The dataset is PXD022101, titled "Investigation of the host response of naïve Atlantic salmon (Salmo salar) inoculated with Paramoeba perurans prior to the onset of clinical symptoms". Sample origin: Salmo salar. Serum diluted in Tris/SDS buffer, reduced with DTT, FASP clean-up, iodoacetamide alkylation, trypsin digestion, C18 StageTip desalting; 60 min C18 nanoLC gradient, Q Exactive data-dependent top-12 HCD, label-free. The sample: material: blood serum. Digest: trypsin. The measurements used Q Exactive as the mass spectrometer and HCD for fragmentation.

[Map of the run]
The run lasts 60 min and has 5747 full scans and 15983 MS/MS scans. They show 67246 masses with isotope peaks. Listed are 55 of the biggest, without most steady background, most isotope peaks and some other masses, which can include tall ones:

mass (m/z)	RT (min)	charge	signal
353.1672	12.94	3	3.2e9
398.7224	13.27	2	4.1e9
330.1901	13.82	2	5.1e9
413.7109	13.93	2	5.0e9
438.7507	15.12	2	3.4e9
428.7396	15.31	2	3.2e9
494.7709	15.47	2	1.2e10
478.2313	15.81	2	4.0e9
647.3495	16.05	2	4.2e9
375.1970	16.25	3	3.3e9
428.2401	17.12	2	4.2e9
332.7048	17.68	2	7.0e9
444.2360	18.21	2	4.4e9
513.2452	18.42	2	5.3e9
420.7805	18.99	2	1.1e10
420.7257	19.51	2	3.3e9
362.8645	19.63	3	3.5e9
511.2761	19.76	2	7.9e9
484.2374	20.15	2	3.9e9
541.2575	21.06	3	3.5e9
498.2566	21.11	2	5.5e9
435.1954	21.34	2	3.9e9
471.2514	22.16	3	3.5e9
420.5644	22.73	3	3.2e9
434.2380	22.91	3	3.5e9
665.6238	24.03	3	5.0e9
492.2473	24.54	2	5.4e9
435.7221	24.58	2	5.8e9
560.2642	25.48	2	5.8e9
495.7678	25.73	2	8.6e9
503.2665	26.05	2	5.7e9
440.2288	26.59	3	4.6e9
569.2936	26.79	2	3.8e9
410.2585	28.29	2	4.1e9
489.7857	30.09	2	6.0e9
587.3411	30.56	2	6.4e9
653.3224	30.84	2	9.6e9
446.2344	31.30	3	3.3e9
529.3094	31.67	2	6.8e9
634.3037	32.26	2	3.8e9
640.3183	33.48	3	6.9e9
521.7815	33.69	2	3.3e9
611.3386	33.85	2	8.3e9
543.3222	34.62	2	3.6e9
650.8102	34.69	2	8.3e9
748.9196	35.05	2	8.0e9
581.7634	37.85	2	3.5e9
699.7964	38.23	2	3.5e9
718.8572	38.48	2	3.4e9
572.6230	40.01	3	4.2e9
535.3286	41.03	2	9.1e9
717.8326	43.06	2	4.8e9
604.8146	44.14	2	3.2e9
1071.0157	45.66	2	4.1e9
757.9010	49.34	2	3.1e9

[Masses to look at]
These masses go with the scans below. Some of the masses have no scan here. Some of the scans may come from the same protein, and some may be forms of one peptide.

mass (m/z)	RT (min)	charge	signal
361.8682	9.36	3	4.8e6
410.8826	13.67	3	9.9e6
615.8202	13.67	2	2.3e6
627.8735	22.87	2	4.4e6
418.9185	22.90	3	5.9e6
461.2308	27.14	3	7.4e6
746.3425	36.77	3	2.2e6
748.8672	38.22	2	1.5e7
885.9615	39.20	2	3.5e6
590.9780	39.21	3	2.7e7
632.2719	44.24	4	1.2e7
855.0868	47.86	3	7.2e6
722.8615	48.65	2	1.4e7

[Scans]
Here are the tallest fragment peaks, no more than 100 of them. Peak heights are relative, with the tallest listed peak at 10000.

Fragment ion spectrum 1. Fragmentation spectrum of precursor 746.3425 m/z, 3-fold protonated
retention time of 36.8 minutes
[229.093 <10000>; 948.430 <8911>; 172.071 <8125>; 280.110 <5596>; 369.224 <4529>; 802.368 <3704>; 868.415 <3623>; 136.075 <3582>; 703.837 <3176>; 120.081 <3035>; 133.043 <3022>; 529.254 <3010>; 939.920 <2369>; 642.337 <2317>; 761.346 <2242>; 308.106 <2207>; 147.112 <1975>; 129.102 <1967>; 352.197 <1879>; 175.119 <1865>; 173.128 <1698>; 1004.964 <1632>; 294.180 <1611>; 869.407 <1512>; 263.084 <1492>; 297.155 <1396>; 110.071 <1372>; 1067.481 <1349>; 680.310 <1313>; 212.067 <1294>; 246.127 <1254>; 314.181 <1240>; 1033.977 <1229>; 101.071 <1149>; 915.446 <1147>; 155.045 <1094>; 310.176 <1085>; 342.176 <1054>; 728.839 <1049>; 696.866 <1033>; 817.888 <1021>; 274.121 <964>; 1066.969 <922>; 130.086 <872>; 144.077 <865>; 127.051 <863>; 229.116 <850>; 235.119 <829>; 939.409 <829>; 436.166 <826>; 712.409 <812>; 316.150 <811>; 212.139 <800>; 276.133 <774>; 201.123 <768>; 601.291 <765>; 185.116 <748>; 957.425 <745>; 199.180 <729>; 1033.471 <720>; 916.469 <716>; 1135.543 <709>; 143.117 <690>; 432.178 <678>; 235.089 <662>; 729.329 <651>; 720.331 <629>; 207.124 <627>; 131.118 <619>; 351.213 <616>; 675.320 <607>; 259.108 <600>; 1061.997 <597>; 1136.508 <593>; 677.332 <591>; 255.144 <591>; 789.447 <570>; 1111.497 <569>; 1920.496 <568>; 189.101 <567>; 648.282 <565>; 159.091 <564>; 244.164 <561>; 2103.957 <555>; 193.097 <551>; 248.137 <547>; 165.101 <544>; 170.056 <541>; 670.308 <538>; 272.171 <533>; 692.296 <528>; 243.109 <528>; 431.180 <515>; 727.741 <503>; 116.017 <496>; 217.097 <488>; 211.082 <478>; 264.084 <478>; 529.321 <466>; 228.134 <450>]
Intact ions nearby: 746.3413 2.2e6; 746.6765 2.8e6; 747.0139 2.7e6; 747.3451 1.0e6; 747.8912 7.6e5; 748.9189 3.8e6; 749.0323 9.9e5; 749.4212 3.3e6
Likeliest peptide: NGGIC(+57.02)TIDRDGYLC(+57.02)LC(+57.02)PPR (confidence 99%)
Source protein: Coagulation factor IX (FA9, C0HAI5)
Matched peaks: b3 at 229.093 | y15^2 at 948.430 | b2 at 172.071 | y3 at 369.224 | y6 at 802.368 | y14^2 at 868.415 | Imm-Y at 136.075 | y11^2 at 703.837 | Imm-C(cam) at 133.043 | y4 at 529.254 | y15-NH3^2 at 939.920 | y5 at 642.337 | y12^2 at 761.346 | y3-NH3 at 352.197 | y1 at 175.119 | y16^2 at 1004.964 | b3-NH3 at 212.067 | internal-IC(+57.02)-CO at 246.127 | a4 at 314.181 | y17^2 isotope at 1033.977 | y7 at 915.446 | b2-NH3 at 155.045 | b4 at 342.176 | y13^2 at 817.888 | internal-IC(+57.02) at 274.121 | a2 at 144.077 | internal-ID at 229.116 | internal-ID-CO at 201.123 | y3^2 at 185.116 | y17^2 at 1033.471 | y9 at 1135.543 | y3-H2O at 351.213 | y18^2 at 1061.997 | y2-NH3 at 255.144 | y2 at 272.171 | b3-H2O at 211.082 | internal-GGI at 228.134

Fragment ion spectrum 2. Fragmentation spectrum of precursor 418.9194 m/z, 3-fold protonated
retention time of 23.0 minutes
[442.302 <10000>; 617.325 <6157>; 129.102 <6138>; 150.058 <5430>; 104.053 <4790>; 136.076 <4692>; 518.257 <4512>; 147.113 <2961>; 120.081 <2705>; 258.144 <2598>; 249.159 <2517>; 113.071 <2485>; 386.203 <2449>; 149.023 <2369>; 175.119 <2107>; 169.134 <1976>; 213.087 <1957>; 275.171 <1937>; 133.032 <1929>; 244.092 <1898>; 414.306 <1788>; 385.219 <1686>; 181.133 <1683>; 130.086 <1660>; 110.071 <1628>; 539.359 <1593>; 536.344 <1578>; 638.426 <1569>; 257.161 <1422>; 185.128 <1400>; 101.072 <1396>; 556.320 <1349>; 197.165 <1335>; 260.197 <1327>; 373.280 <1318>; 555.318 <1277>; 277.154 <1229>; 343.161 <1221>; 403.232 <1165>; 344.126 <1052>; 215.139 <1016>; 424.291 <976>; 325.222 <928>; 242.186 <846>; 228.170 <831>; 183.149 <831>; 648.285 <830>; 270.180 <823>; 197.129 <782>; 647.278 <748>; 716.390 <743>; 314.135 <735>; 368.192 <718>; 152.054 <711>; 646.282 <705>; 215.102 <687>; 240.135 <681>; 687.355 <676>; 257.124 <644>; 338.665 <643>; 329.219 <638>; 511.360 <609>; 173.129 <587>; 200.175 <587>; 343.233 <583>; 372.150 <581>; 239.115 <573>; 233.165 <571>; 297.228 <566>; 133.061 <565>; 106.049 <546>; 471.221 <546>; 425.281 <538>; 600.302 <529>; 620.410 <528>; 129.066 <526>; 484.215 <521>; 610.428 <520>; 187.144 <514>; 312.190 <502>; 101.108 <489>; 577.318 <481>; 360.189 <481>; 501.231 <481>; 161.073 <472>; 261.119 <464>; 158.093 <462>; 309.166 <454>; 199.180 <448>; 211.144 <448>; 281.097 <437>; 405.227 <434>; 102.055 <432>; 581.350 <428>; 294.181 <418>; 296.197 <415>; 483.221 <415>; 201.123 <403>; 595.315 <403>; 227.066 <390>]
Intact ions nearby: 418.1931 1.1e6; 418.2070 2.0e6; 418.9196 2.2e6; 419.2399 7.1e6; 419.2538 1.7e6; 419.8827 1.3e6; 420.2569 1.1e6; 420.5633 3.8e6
Likeliest peptide: KVTLPVVDQQK (confidence 99%)
Source protein: Coagulation factor IX (FA9, C0HAI5)
Matched peaks: b4 at 442.302 | y5 at 617.325 | y1-H2O at 129.102 | y4 at 518.257 | y1 at 147.113 | y2-NH3 at 258.144 | y3-NH3 at 386.203 | y2 at 275.171 | a4 at 414.306 | y3-H2O at 385.219 | y1-NH3 at 130.086 | b5 at 539.359 | b6 at 638.426 | y2-H2O at 257.161 | Imm-Q at 101.072 | y10-NH3^2 at 555.318 | internal-VDQ at 343.161 | y3 at 403.232 | b4-H2O at 424.291 | b2 at 228.170 | b5^2 at 270.180 | y6 at 716.390 | b3 at 329.219 | a5 at 511.360 | a2 at 200.175 | internal-DQQ at 372.150 | internal-VDQQ at 471.221 | y5-NH3 at 600.302 | b6-H2O at 620.410 | a6 at 610.428 | b3-NH3 at 312.190 | a1 at 101.108 | y4-NH3 at 501.231 | y5^2 at 309.166 | b2-NH3 at 211.144 | internal-PVV at 296.197

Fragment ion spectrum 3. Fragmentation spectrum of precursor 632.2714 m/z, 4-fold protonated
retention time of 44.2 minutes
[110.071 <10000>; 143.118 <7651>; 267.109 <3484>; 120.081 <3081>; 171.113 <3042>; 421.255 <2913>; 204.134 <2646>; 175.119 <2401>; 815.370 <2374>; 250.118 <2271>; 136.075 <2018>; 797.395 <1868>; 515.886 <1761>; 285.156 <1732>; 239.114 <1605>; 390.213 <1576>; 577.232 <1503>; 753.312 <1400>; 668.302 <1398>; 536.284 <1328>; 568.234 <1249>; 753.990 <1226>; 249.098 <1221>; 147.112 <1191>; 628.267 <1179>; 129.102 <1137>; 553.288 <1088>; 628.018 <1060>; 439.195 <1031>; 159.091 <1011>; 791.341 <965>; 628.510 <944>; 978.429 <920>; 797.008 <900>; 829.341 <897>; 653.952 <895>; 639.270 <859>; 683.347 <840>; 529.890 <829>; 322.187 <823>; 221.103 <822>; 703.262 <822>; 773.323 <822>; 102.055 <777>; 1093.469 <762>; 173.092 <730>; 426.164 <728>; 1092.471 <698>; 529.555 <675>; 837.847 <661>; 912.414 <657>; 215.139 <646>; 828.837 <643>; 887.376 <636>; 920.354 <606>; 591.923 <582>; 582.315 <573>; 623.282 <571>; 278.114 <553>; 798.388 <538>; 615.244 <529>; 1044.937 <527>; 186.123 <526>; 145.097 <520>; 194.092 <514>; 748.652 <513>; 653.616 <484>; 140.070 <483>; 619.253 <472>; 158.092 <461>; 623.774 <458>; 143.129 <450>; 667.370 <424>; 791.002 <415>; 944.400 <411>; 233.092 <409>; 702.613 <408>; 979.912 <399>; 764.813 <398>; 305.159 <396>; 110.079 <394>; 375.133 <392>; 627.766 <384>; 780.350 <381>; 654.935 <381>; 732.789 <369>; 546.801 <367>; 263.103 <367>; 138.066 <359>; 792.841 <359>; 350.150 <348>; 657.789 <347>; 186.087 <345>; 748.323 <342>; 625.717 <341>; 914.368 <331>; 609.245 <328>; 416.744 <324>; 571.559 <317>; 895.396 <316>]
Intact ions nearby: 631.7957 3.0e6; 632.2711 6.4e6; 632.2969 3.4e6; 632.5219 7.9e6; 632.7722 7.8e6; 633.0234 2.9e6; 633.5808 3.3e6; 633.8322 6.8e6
Likeliest peptide: none found

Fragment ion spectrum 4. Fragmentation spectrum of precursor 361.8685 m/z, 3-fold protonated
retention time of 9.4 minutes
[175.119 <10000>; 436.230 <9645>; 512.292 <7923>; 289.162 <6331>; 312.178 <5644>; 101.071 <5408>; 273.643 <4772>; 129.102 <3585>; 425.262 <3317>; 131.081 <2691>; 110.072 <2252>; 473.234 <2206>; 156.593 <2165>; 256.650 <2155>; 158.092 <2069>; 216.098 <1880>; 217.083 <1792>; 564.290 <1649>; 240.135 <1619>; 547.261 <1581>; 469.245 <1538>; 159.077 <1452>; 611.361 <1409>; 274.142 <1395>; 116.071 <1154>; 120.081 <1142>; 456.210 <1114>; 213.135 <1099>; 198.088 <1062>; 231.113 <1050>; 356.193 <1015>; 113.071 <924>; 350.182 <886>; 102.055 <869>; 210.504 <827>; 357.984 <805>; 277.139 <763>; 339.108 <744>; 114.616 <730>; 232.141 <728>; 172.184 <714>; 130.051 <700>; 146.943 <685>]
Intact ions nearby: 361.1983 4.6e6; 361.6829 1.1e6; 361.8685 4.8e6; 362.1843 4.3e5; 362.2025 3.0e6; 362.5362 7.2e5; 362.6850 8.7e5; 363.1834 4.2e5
Likeliest peptide: KQSEVSLHR (confidence 99%)
Source protein: a variant or close relative of Coagulation factor IX (FA9, C0HAI5)
Matched peaks: y1 at 175.119 | y4 at 512.292 | y2 at 312.178 | Imm-Q at 101.071 | y3 at 425.262 | Imm-H at 110.072 | b4 at 473.234 | y2^2 at 156.593 | y4^2 at 256.650 | y1-NH3 at 158.092 | internal-QS at 216.098 | internal-SE at 217.083 | b2-NH3 at 240.135 | y8-H2O^2 at 469.245 | y5 at 611.361 | b4-NH3 at 456.210 | y3^2 at 213.135 | internal-QS-H2O at 198.088 | p-NH3^3 at 356.193 | Imm-E at 102.055

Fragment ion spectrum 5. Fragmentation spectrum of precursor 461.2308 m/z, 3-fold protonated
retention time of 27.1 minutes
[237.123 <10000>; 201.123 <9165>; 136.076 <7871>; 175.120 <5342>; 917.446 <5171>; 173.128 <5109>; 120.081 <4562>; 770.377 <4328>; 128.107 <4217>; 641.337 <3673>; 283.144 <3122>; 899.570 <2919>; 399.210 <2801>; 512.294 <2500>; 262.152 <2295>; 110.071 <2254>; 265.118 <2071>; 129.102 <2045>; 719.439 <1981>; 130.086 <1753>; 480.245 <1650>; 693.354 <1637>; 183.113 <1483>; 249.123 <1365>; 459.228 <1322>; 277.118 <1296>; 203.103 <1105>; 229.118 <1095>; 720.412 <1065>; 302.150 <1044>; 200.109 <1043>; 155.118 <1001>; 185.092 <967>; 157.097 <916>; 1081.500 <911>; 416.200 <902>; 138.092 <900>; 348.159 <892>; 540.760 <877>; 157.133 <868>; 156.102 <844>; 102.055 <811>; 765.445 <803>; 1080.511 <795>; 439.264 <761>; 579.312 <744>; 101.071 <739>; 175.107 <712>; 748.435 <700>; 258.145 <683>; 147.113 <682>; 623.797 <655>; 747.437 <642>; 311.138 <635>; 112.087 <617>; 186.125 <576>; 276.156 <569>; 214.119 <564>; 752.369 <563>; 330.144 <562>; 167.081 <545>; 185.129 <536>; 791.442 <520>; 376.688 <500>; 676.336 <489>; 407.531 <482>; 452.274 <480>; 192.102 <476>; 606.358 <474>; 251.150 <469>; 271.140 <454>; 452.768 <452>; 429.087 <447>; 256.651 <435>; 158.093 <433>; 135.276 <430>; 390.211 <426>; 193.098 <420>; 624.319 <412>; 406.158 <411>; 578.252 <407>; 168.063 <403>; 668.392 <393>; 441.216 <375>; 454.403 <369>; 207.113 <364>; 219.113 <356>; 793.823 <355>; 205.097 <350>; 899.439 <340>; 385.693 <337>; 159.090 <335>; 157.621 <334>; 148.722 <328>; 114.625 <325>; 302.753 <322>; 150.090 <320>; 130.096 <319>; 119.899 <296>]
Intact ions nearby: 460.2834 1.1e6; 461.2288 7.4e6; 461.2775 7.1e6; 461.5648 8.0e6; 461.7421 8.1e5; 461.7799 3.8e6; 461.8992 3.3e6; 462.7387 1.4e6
Likeliest peptide: VTTYFEELHSR (confidence 99%)
Source protein: Apolipoprotein Ea (apoea, A0A1S3M355)
Matched peaks: internal-TY-CO at 237.123 | b2 at 201.123 | Imm-Y at 136.076 | y1 at 175.120 | y7 at 917.446 | a2 at 173.128 | Imm-F at 120.081 | y6 at 770.377 | y5 at 641.337 | internal-YF-CO at 283.144 | y3 at 399.210 | y4 at 512.294 | y2 at 262.152 | Imm-H at 110.071 | internal-TY at 265.118 | b2-H2O at 183.113 | internal-FE-CO at 249.123 | y7^2 at 459.228 | internal-FE at 277.118 | internal-TT at 203.103 | y3^2 at 200.109 | internal-TT-H2O at 185.092 | y8^2 at 540.760 | Imm-E at 102.055 | y8 at 1080.511 | internal-TT-CO at 175.107 | internal-YF at 311.138 | Imm-R-NH3 at 112.087 | y6-H2O at 752.369 | y6-H2O^2 at 376.688 | internal-LH at 251.150 | y4^2 at 256.651 | y1-NH3 at 158.093 | internal-FEE at 406.158 | y7-H2O at 899.439 | y6^2 at 385.693

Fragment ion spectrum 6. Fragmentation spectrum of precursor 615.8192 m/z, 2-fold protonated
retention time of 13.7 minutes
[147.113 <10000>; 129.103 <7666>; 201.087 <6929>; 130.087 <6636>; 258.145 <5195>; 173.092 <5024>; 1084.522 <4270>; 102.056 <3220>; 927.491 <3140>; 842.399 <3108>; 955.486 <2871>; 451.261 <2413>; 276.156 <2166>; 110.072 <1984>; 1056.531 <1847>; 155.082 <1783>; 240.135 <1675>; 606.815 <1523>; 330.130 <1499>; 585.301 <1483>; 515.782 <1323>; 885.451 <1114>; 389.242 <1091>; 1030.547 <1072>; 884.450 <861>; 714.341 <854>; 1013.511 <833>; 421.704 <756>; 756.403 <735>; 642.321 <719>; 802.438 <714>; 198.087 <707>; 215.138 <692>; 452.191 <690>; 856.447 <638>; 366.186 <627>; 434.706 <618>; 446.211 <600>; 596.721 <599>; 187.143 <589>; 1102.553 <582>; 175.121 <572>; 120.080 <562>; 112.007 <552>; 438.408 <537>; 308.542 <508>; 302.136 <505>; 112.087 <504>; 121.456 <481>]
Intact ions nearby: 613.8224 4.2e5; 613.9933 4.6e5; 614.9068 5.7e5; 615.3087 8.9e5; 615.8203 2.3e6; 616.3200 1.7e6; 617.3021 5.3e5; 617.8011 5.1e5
Likeliest peptide: AEEVREQLEK (confidence 99%)
Source protein: Apolipoprotein Ea (apoea, A0A1S3M355)
Matched peaks: y1 at 147.113 | y1-H2O at 129.103 | b2 at 201.087 | y1-NH3 at 130.087 | y2-H2O at 258.145 | a2 at 173.092 | b9 at 1084.522 | Imm-E at 102.056 | a8 at 927.491 | b7 at 842.399 | b8 at 955.486 | y7^2 at 451.261 | y2 at 276.156 | a9 at 1056.531 | p-H2O^2 at 606.815 | b3 at 330.130 | b5 at 585.301 | y8^2 at 515.782 | y3 at 389.242 | y8 at 1030.547 | b6 at 714.341 | b7^2 at 421.704 | y6 at 802.438 | a3 at 302.136 | Imm-R-NH3 at 112.087

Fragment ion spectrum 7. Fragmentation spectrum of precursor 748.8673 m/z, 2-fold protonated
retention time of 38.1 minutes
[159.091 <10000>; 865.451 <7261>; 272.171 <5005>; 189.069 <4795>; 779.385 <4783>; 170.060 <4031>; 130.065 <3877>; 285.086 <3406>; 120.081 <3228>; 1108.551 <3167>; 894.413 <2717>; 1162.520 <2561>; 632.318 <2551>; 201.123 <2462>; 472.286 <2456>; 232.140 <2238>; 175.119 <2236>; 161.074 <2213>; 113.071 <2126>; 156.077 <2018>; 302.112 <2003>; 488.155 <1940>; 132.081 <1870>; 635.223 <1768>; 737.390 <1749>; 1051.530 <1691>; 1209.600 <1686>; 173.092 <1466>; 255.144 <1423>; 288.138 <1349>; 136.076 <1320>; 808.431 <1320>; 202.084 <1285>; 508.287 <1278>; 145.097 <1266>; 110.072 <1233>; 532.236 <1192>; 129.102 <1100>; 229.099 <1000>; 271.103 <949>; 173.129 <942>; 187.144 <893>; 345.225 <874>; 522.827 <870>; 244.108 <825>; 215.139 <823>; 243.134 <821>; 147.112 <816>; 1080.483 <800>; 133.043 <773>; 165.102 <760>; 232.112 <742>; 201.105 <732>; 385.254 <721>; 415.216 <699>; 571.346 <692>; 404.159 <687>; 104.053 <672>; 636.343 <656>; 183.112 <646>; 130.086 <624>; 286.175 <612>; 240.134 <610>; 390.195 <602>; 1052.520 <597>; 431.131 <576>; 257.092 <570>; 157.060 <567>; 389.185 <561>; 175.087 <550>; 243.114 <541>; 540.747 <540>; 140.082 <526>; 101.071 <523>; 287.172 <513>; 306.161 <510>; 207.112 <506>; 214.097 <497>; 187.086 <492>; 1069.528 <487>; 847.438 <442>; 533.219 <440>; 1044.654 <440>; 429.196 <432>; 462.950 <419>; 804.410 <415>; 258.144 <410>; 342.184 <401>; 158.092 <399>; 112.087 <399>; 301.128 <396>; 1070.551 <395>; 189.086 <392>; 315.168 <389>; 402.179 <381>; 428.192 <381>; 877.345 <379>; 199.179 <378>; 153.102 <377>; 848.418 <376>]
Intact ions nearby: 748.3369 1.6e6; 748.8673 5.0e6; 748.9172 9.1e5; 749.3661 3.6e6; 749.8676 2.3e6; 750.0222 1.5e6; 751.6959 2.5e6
Likeliest peptide: GMVTGWGATQYLGR (confidence 99%)
Source protein: a variant or close relative of Coagulation factor IX (FA9, C0HAI5)
Matched peaks: Imm-W at 159.091 | y8 at 865.451 | b2 at 189.069 | y10 at 1108.551 | y2 at 232.140 | y1 at 175.119 | a2 at 161.074 | y6 at 737.390 | y9 at 1051.530 | y11 at 1209.600 | b3 at 288.138 | Imm-Y at 136.076 | y7 at 808.431 | y4 at 508.287 | y3 at 345.225 | Imm-M at 104.053 | y5 at 636.343 | internal-VTG-H2O at 240.134 | b4 at 389.185 | Imm-Q at 101.071 | y8-H2O at 847.438 | internal-VTG at 258.144 | y1-NH3 at 158.092 | Imm-R-NH3 at 112.087 | internal-GWG at 301.128 | internal-TGWG at 402.179 | b5-H2O at 428.192 | y8-NH3 at 848.418

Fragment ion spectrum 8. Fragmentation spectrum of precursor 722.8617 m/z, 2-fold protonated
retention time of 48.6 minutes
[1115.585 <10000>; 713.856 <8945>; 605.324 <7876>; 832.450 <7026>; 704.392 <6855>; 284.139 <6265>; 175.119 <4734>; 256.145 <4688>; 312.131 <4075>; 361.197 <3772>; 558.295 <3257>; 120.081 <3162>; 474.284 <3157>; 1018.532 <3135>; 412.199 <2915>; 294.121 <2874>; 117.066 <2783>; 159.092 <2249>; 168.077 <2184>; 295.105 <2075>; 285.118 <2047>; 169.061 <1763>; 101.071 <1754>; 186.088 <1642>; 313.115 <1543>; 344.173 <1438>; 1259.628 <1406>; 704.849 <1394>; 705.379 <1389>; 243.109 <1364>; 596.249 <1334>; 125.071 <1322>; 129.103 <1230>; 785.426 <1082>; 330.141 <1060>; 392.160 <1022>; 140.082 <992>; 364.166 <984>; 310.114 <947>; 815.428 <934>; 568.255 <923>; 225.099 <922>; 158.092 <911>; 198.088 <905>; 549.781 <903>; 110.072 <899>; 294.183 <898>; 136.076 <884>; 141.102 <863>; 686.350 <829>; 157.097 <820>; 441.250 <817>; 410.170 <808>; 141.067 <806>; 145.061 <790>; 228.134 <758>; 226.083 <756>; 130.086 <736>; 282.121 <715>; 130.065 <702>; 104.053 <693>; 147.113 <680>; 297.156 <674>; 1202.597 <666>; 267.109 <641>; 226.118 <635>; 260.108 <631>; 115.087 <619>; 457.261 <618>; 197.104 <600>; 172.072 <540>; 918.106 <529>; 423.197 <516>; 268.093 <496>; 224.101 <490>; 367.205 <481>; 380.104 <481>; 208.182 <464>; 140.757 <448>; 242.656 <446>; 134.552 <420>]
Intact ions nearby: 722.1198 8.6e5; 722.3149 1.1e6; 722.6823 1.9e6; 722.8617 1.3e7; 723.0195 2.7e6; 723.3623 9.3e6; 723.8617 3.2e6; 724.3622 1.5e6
Likeliest peptide: QGGSPWQVMIWR (confidence 50%) or QGGSPWQVMLWR (confidence 50%)
Source protein: Coagulation factor IX (FA9, C0HAI5)
Matched peaks for the leading candidate: y8 at 1115.585 | p-H2O^2 at 713.856 | y4 at 605.324 | y6 at 832.450 | y5 at 704.392 | internal-PW at 284.139 | y1 at 175.119 | internal-PW-CO at 256.145 | b4-H2O at 312.131 | y2 at 361.197 | y8^2 at 558.295 | y3 at 474.284 | y7 at 1018.532 | internal-PWQ at 412.199 | internal-GS-CO at 117.066 | Imm-W at 159.092 | b2-H2O at 168.077 | b2-NH3 at 169.061 | a1 at 101.071 | b2 at 186.088 | b4-NH3 at 313.115 | y2-NH3 at 344.173 | y10 at 1259.628 | b3 at 243.109 | b6-NH3 at 596.249 | b4 at 330.141 | y6-NH3 at 815.428 | b3-H2O at 225.099 | a2 at 158.092 | y8-NH3^2 at 549.781 | b5-NH3 at 410.170 | internal-GS at 145.061 | internal-QV at 228.134 | b3-NH3 at 226.083 | Imm-M at 104.053 | y3-NH3 at 457.261
Probable co-eluting peptide: GDHLWNGFTGPAQVSSAFFK (3+), giving y1 at 147.113 | y2 at 294.183 | b3 at 310.114 | b4 at 423.197 | y3 at 441.250 | y6 at 686.350

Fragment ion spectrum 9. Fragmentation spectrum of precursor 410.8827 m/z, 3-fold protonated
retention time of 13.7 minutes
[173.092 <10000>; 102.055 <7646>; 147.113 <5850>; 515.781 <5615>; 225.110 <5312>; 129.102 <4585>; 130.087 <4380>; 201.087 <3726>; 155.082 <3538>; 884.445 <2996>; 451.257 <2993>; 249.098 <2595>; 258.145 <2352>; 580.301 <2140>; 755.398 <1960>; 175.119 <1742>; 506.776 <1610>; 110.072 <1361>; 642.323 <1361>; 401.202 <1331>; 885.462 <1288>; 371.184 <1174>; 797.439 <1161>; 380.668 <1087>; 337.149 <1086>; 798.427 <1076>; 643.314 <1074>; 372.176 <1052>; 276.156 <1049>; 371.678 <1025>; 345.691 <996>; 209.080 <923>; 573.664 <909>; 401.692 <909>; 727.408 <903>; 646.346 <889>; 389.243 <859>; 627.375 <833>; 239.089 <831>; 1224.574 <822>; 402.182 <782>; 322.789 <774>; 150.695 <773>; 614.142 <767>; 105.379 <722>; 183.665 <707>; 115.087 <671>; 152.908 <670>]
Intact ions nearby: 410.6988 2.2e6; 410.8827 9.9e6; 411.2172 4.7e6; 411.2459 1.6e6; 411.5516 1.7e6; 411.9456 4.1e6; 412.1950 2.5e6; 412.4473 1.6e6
The same neutral mass as scan 6, in a different charge state and at about the same time. Recurring here: scan 6's b2, y1, y2, y3, y7^2 and y8^2.
Likeliest peptide: AEEVREQLEK (confidence 99%)
Source protein: Apolipoprotein Ea (apoea, A0A1S3M355)
Matched peaks: a2 at 173.092 | Imm-E at 102.055 | y1 at 147.113 | y8^2 at 515.781 | y1-H2O at 129.102 | y1-NH3 at 130.087 | b2 at 201.087 | y7^2 at 451.257 | y2-H2O at 258.145 | y9^2 at 580.301 | y8-H2O^2 at 506.776 | y2 at 276.156 | y5 at 646.346 | y3 at 389.243

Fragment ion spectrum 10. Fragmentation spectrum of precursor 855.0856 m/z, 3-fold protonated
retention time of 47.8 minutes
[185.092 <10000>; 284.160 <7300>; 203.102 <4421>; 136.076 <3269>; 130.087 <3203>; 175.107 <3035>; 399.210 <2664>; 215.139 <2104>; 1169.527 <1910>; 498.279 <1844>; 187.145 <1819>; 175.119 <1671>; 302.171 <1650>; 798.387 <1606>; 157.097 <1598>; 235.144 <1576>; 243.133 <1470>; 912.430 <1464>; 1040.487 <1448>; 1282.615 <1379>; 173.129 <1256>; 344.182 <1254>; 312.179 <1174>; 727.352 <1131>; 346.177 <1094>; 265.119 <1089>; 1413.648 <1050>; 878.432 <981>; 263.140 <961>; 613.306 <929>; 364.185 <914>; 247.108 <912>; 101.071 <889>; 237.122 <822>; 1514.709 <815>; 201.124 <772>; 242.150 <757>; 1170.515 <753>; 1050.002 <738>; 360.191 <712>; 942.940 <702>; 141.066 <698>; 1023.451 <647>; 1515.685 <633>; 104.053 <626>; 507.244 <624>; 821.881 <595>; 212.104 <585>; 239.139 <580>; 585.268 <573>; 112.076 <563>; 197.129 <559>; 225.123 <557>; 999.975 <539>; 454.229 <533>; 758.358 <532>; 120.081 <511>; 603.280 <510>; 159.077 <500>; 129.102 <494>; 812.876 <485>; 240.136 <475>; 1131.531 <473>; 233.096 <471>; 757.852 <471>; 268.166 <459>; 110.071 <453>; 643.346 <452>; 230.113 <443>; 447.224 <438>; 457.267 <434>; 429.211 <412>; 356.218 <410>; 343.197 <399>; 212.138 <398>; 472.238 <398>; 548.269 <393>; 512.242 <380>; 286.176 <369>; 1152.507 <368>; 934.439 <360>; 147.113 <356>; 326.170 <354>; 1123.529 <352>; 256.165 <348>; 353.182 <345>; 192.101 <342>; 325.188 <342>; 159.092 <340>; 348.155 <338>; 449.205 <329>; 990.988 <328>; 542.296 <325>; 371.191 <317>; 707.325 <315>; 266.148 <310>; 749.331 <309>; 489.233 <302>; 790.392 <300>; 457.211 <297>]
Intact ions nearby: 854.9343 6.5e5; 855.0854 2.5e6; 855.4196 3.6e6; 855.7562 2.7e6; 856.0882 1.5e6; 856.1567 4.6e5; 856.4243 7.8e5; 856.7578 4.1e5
Likeliest peptide: TTVYTLELQTMLEQNANDVSHR (confidence 99%)
Source protein: Apolipoprotein Ea (apoea, A0A1S3M355)
Matched peaks: b2-H2O at 185.092 | b3-H2O at 284.160 | b2 at 203.102 | Imm-Y at 136.076 | a2 at 175.107 | y3 at 399.210 | internal-TL at 215.139 | y10 at 1169.527 | y4 at 498.279 | internal-TL-CO at 187.145 | y1 at 175.119 | b3 at 302.171 | y7 at 798.387 | internal-VY-CO at 235.144 | internal-LE at 243.133 | y8 at 912.430 | y9 at 1040.487 | y11 at 1282.615 | internal-TV-CO at 173.129 | internal-TLE at 344.182 | y2 at 312.179 | y6 at 727.352 | internal-TML at 346.177 | internal-YT at 265.119 | y12 at 1413.648 | y15^2 at 878.432 | internal-VY at 263.140 | y5 at 613.306 | internal-TVY at 364.185 | internal-YT-H2O at 247.108 | Imm-Q at 101.071 | internal-YT-CO at 237.122 | y13 at 1514.709 | internal-TV at 201.124 | internal-LQ at 242.150 | y18^2 at 1050.002 | y16^2 at 942.940 | y9-NH3 at 1023.451 | Imm-M at 104.053 | internal-YTLE at 507.244 | y14^2 at 821.881 | internal-QT-H2O at 212.104 | y10^2 at 585.268 | internal-TL-H2O at 197.129 | internal-LE-H2O at 225.123 | y13^2 isotope at 758.358 | y14-H2O^2 at 812.876 | y19^2 at 1131.531 | internal-TM at 233.096 | y13^2 at 757.852 | Imm-H at 110.071 | internal-QT at 230.113 | b4-H2O at 447.224 | internal-TLEL at 457.267 | internal-LEL at 356.218 | internal-LQT at 343.197 | internal-ELQT at 472.238 | b5-H2O at 548.269 | y9-NH3^2 at 512.242 | y10-NH3 at 1152.507 | y16-NH3^2 at 934.439 | internal-TLE-H2O at 326.170 | internal-ELQ-H2O at 353.182 | internal-LQT-H2O at 325.188 | y17-NH3^2 at 990.988 | internal-ELQ at 371.191 | y12^2 at 707.325 | y13-NH3^2 at 749.331 | b7-H2O at 790.392

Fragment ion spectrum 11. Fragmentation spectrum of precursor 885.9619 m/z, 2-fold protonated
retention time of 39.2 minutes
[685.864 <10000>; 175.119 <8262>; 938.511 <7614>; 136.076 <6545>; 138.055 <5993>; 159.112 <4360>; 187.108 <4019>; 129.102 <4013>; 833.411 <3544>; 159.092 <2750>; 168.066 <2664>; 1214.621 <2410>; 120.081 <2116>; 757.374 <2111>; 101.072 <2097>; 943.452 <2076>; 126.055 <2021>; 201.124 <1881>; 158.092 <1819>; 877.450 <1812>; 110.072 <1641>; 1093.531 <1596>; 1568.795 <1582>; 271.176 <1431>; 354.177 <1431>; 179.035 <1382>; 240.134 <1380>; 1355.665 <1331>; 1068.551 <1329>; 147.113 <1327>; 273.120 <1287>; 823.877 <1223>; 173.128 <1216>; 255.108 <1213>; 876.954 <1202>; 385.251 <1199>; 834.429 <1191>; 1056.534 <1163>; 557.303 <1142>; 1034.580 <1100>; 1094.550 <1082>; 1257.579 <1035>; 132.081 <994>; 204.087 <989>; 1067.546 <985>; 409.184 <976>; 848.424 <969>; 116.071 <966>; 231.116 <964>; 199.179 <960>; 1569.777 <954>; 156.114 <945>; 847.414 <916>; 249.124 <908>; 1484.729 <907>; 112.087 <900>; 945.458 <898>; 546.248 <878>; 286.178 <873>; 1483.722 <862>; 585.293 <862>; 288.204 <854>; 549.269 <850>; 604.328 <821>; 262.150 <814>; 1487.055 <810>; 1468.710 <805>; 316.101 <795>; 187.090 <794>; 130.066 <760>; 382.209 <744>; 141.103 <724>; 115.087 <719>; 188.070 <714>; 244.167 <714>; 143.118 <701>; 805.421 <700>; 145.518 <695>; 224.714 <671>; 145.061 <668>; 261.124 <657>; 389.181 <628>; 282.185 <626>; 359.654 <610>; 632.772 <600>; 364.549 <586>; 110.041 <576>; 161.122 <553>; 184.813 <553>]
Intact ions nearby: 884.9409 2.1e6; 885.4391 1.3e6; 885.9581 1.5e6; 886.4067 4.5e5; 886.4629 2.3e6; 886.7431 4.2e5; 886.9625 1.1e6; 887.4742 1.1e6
Likeliest peptide: SVVDRFEPYYVQIR (confidence 99%)
Source protein: Apolipoprotein Ea (apoea, A0A1S3M355)
Matched peaks: y10^2 at 685.864 | y1 at 175.119 | y7 at 938.511 | Imm-Y at 136.076 | a2 at 159.112 | b2 at 187.108 | b7 at 833.411 | y9 at 1214.621 | Imm-F at 120.081 | Imm-Q at 101.072 | y1-NH3 at 158.092 | p-NH3^2 at 877.450 | b9 at 1093.531 | y2-NH3 at 271.176 | b11 at 1355.665 | p-H2O^2 at 876.954 | b5 at 557.303 | y8 at 1067.546 | b12 isotope at 1484.729 | Imm-R-NH3 at 112.087 | b3 at 286.178 | b12 at 1483.722 | y2 at 288.204 | y11-NH3 at 1468.710 | a7 at 805.421 | internal-PY at 261.124

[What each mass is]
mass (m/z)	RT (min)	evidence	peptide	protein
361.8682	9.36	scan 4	KQSEVSLHR	a variant or close relative of FA9
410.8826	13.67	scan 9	AEEVREQLEK	apoea
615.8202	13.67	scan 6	AEEVREQLEK	apoea
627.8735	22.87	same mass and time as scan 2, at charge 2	KVTLPVVDQQK	FA9
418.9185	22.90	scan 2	KVTLPVVDQQK	FA9
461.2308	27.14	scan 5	VTTYFEELHSR	apoea
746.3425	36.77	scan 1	NGGIC(+57.02)TIDRDGYLC(+57.02)LC(+57.02)PPR	FA9
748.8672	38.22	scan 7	GMVTGWGATQYLGR	a variant or close relative of FA9
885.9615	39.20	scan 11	SVVDRFEPYYVQIR	apoea
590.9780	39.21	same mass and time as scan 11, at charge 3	SVVDRFEPYYVQIR	apoea
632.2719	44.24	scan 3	no label	-
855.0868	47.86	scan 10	TTVYTLELQTMLEQNANDVSHR	apoea
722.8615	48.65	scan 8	QGGSPWQVMIWR (I or L uncertain)	FA9

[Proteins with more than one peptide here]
- Scans 1, 2, 4, 7 and 8: 5 peptides of Coagulation factor IX (FA9, C0HAI5) or of its close relatives.
- Scans 5, 6, 9, 10 and 11: 4 peptides of Apolipoprotein Ea (apoea, A0A1S3M355). These scans cover residues 120-141, 164-174, 181-194 and 223-232 of its 270 residues.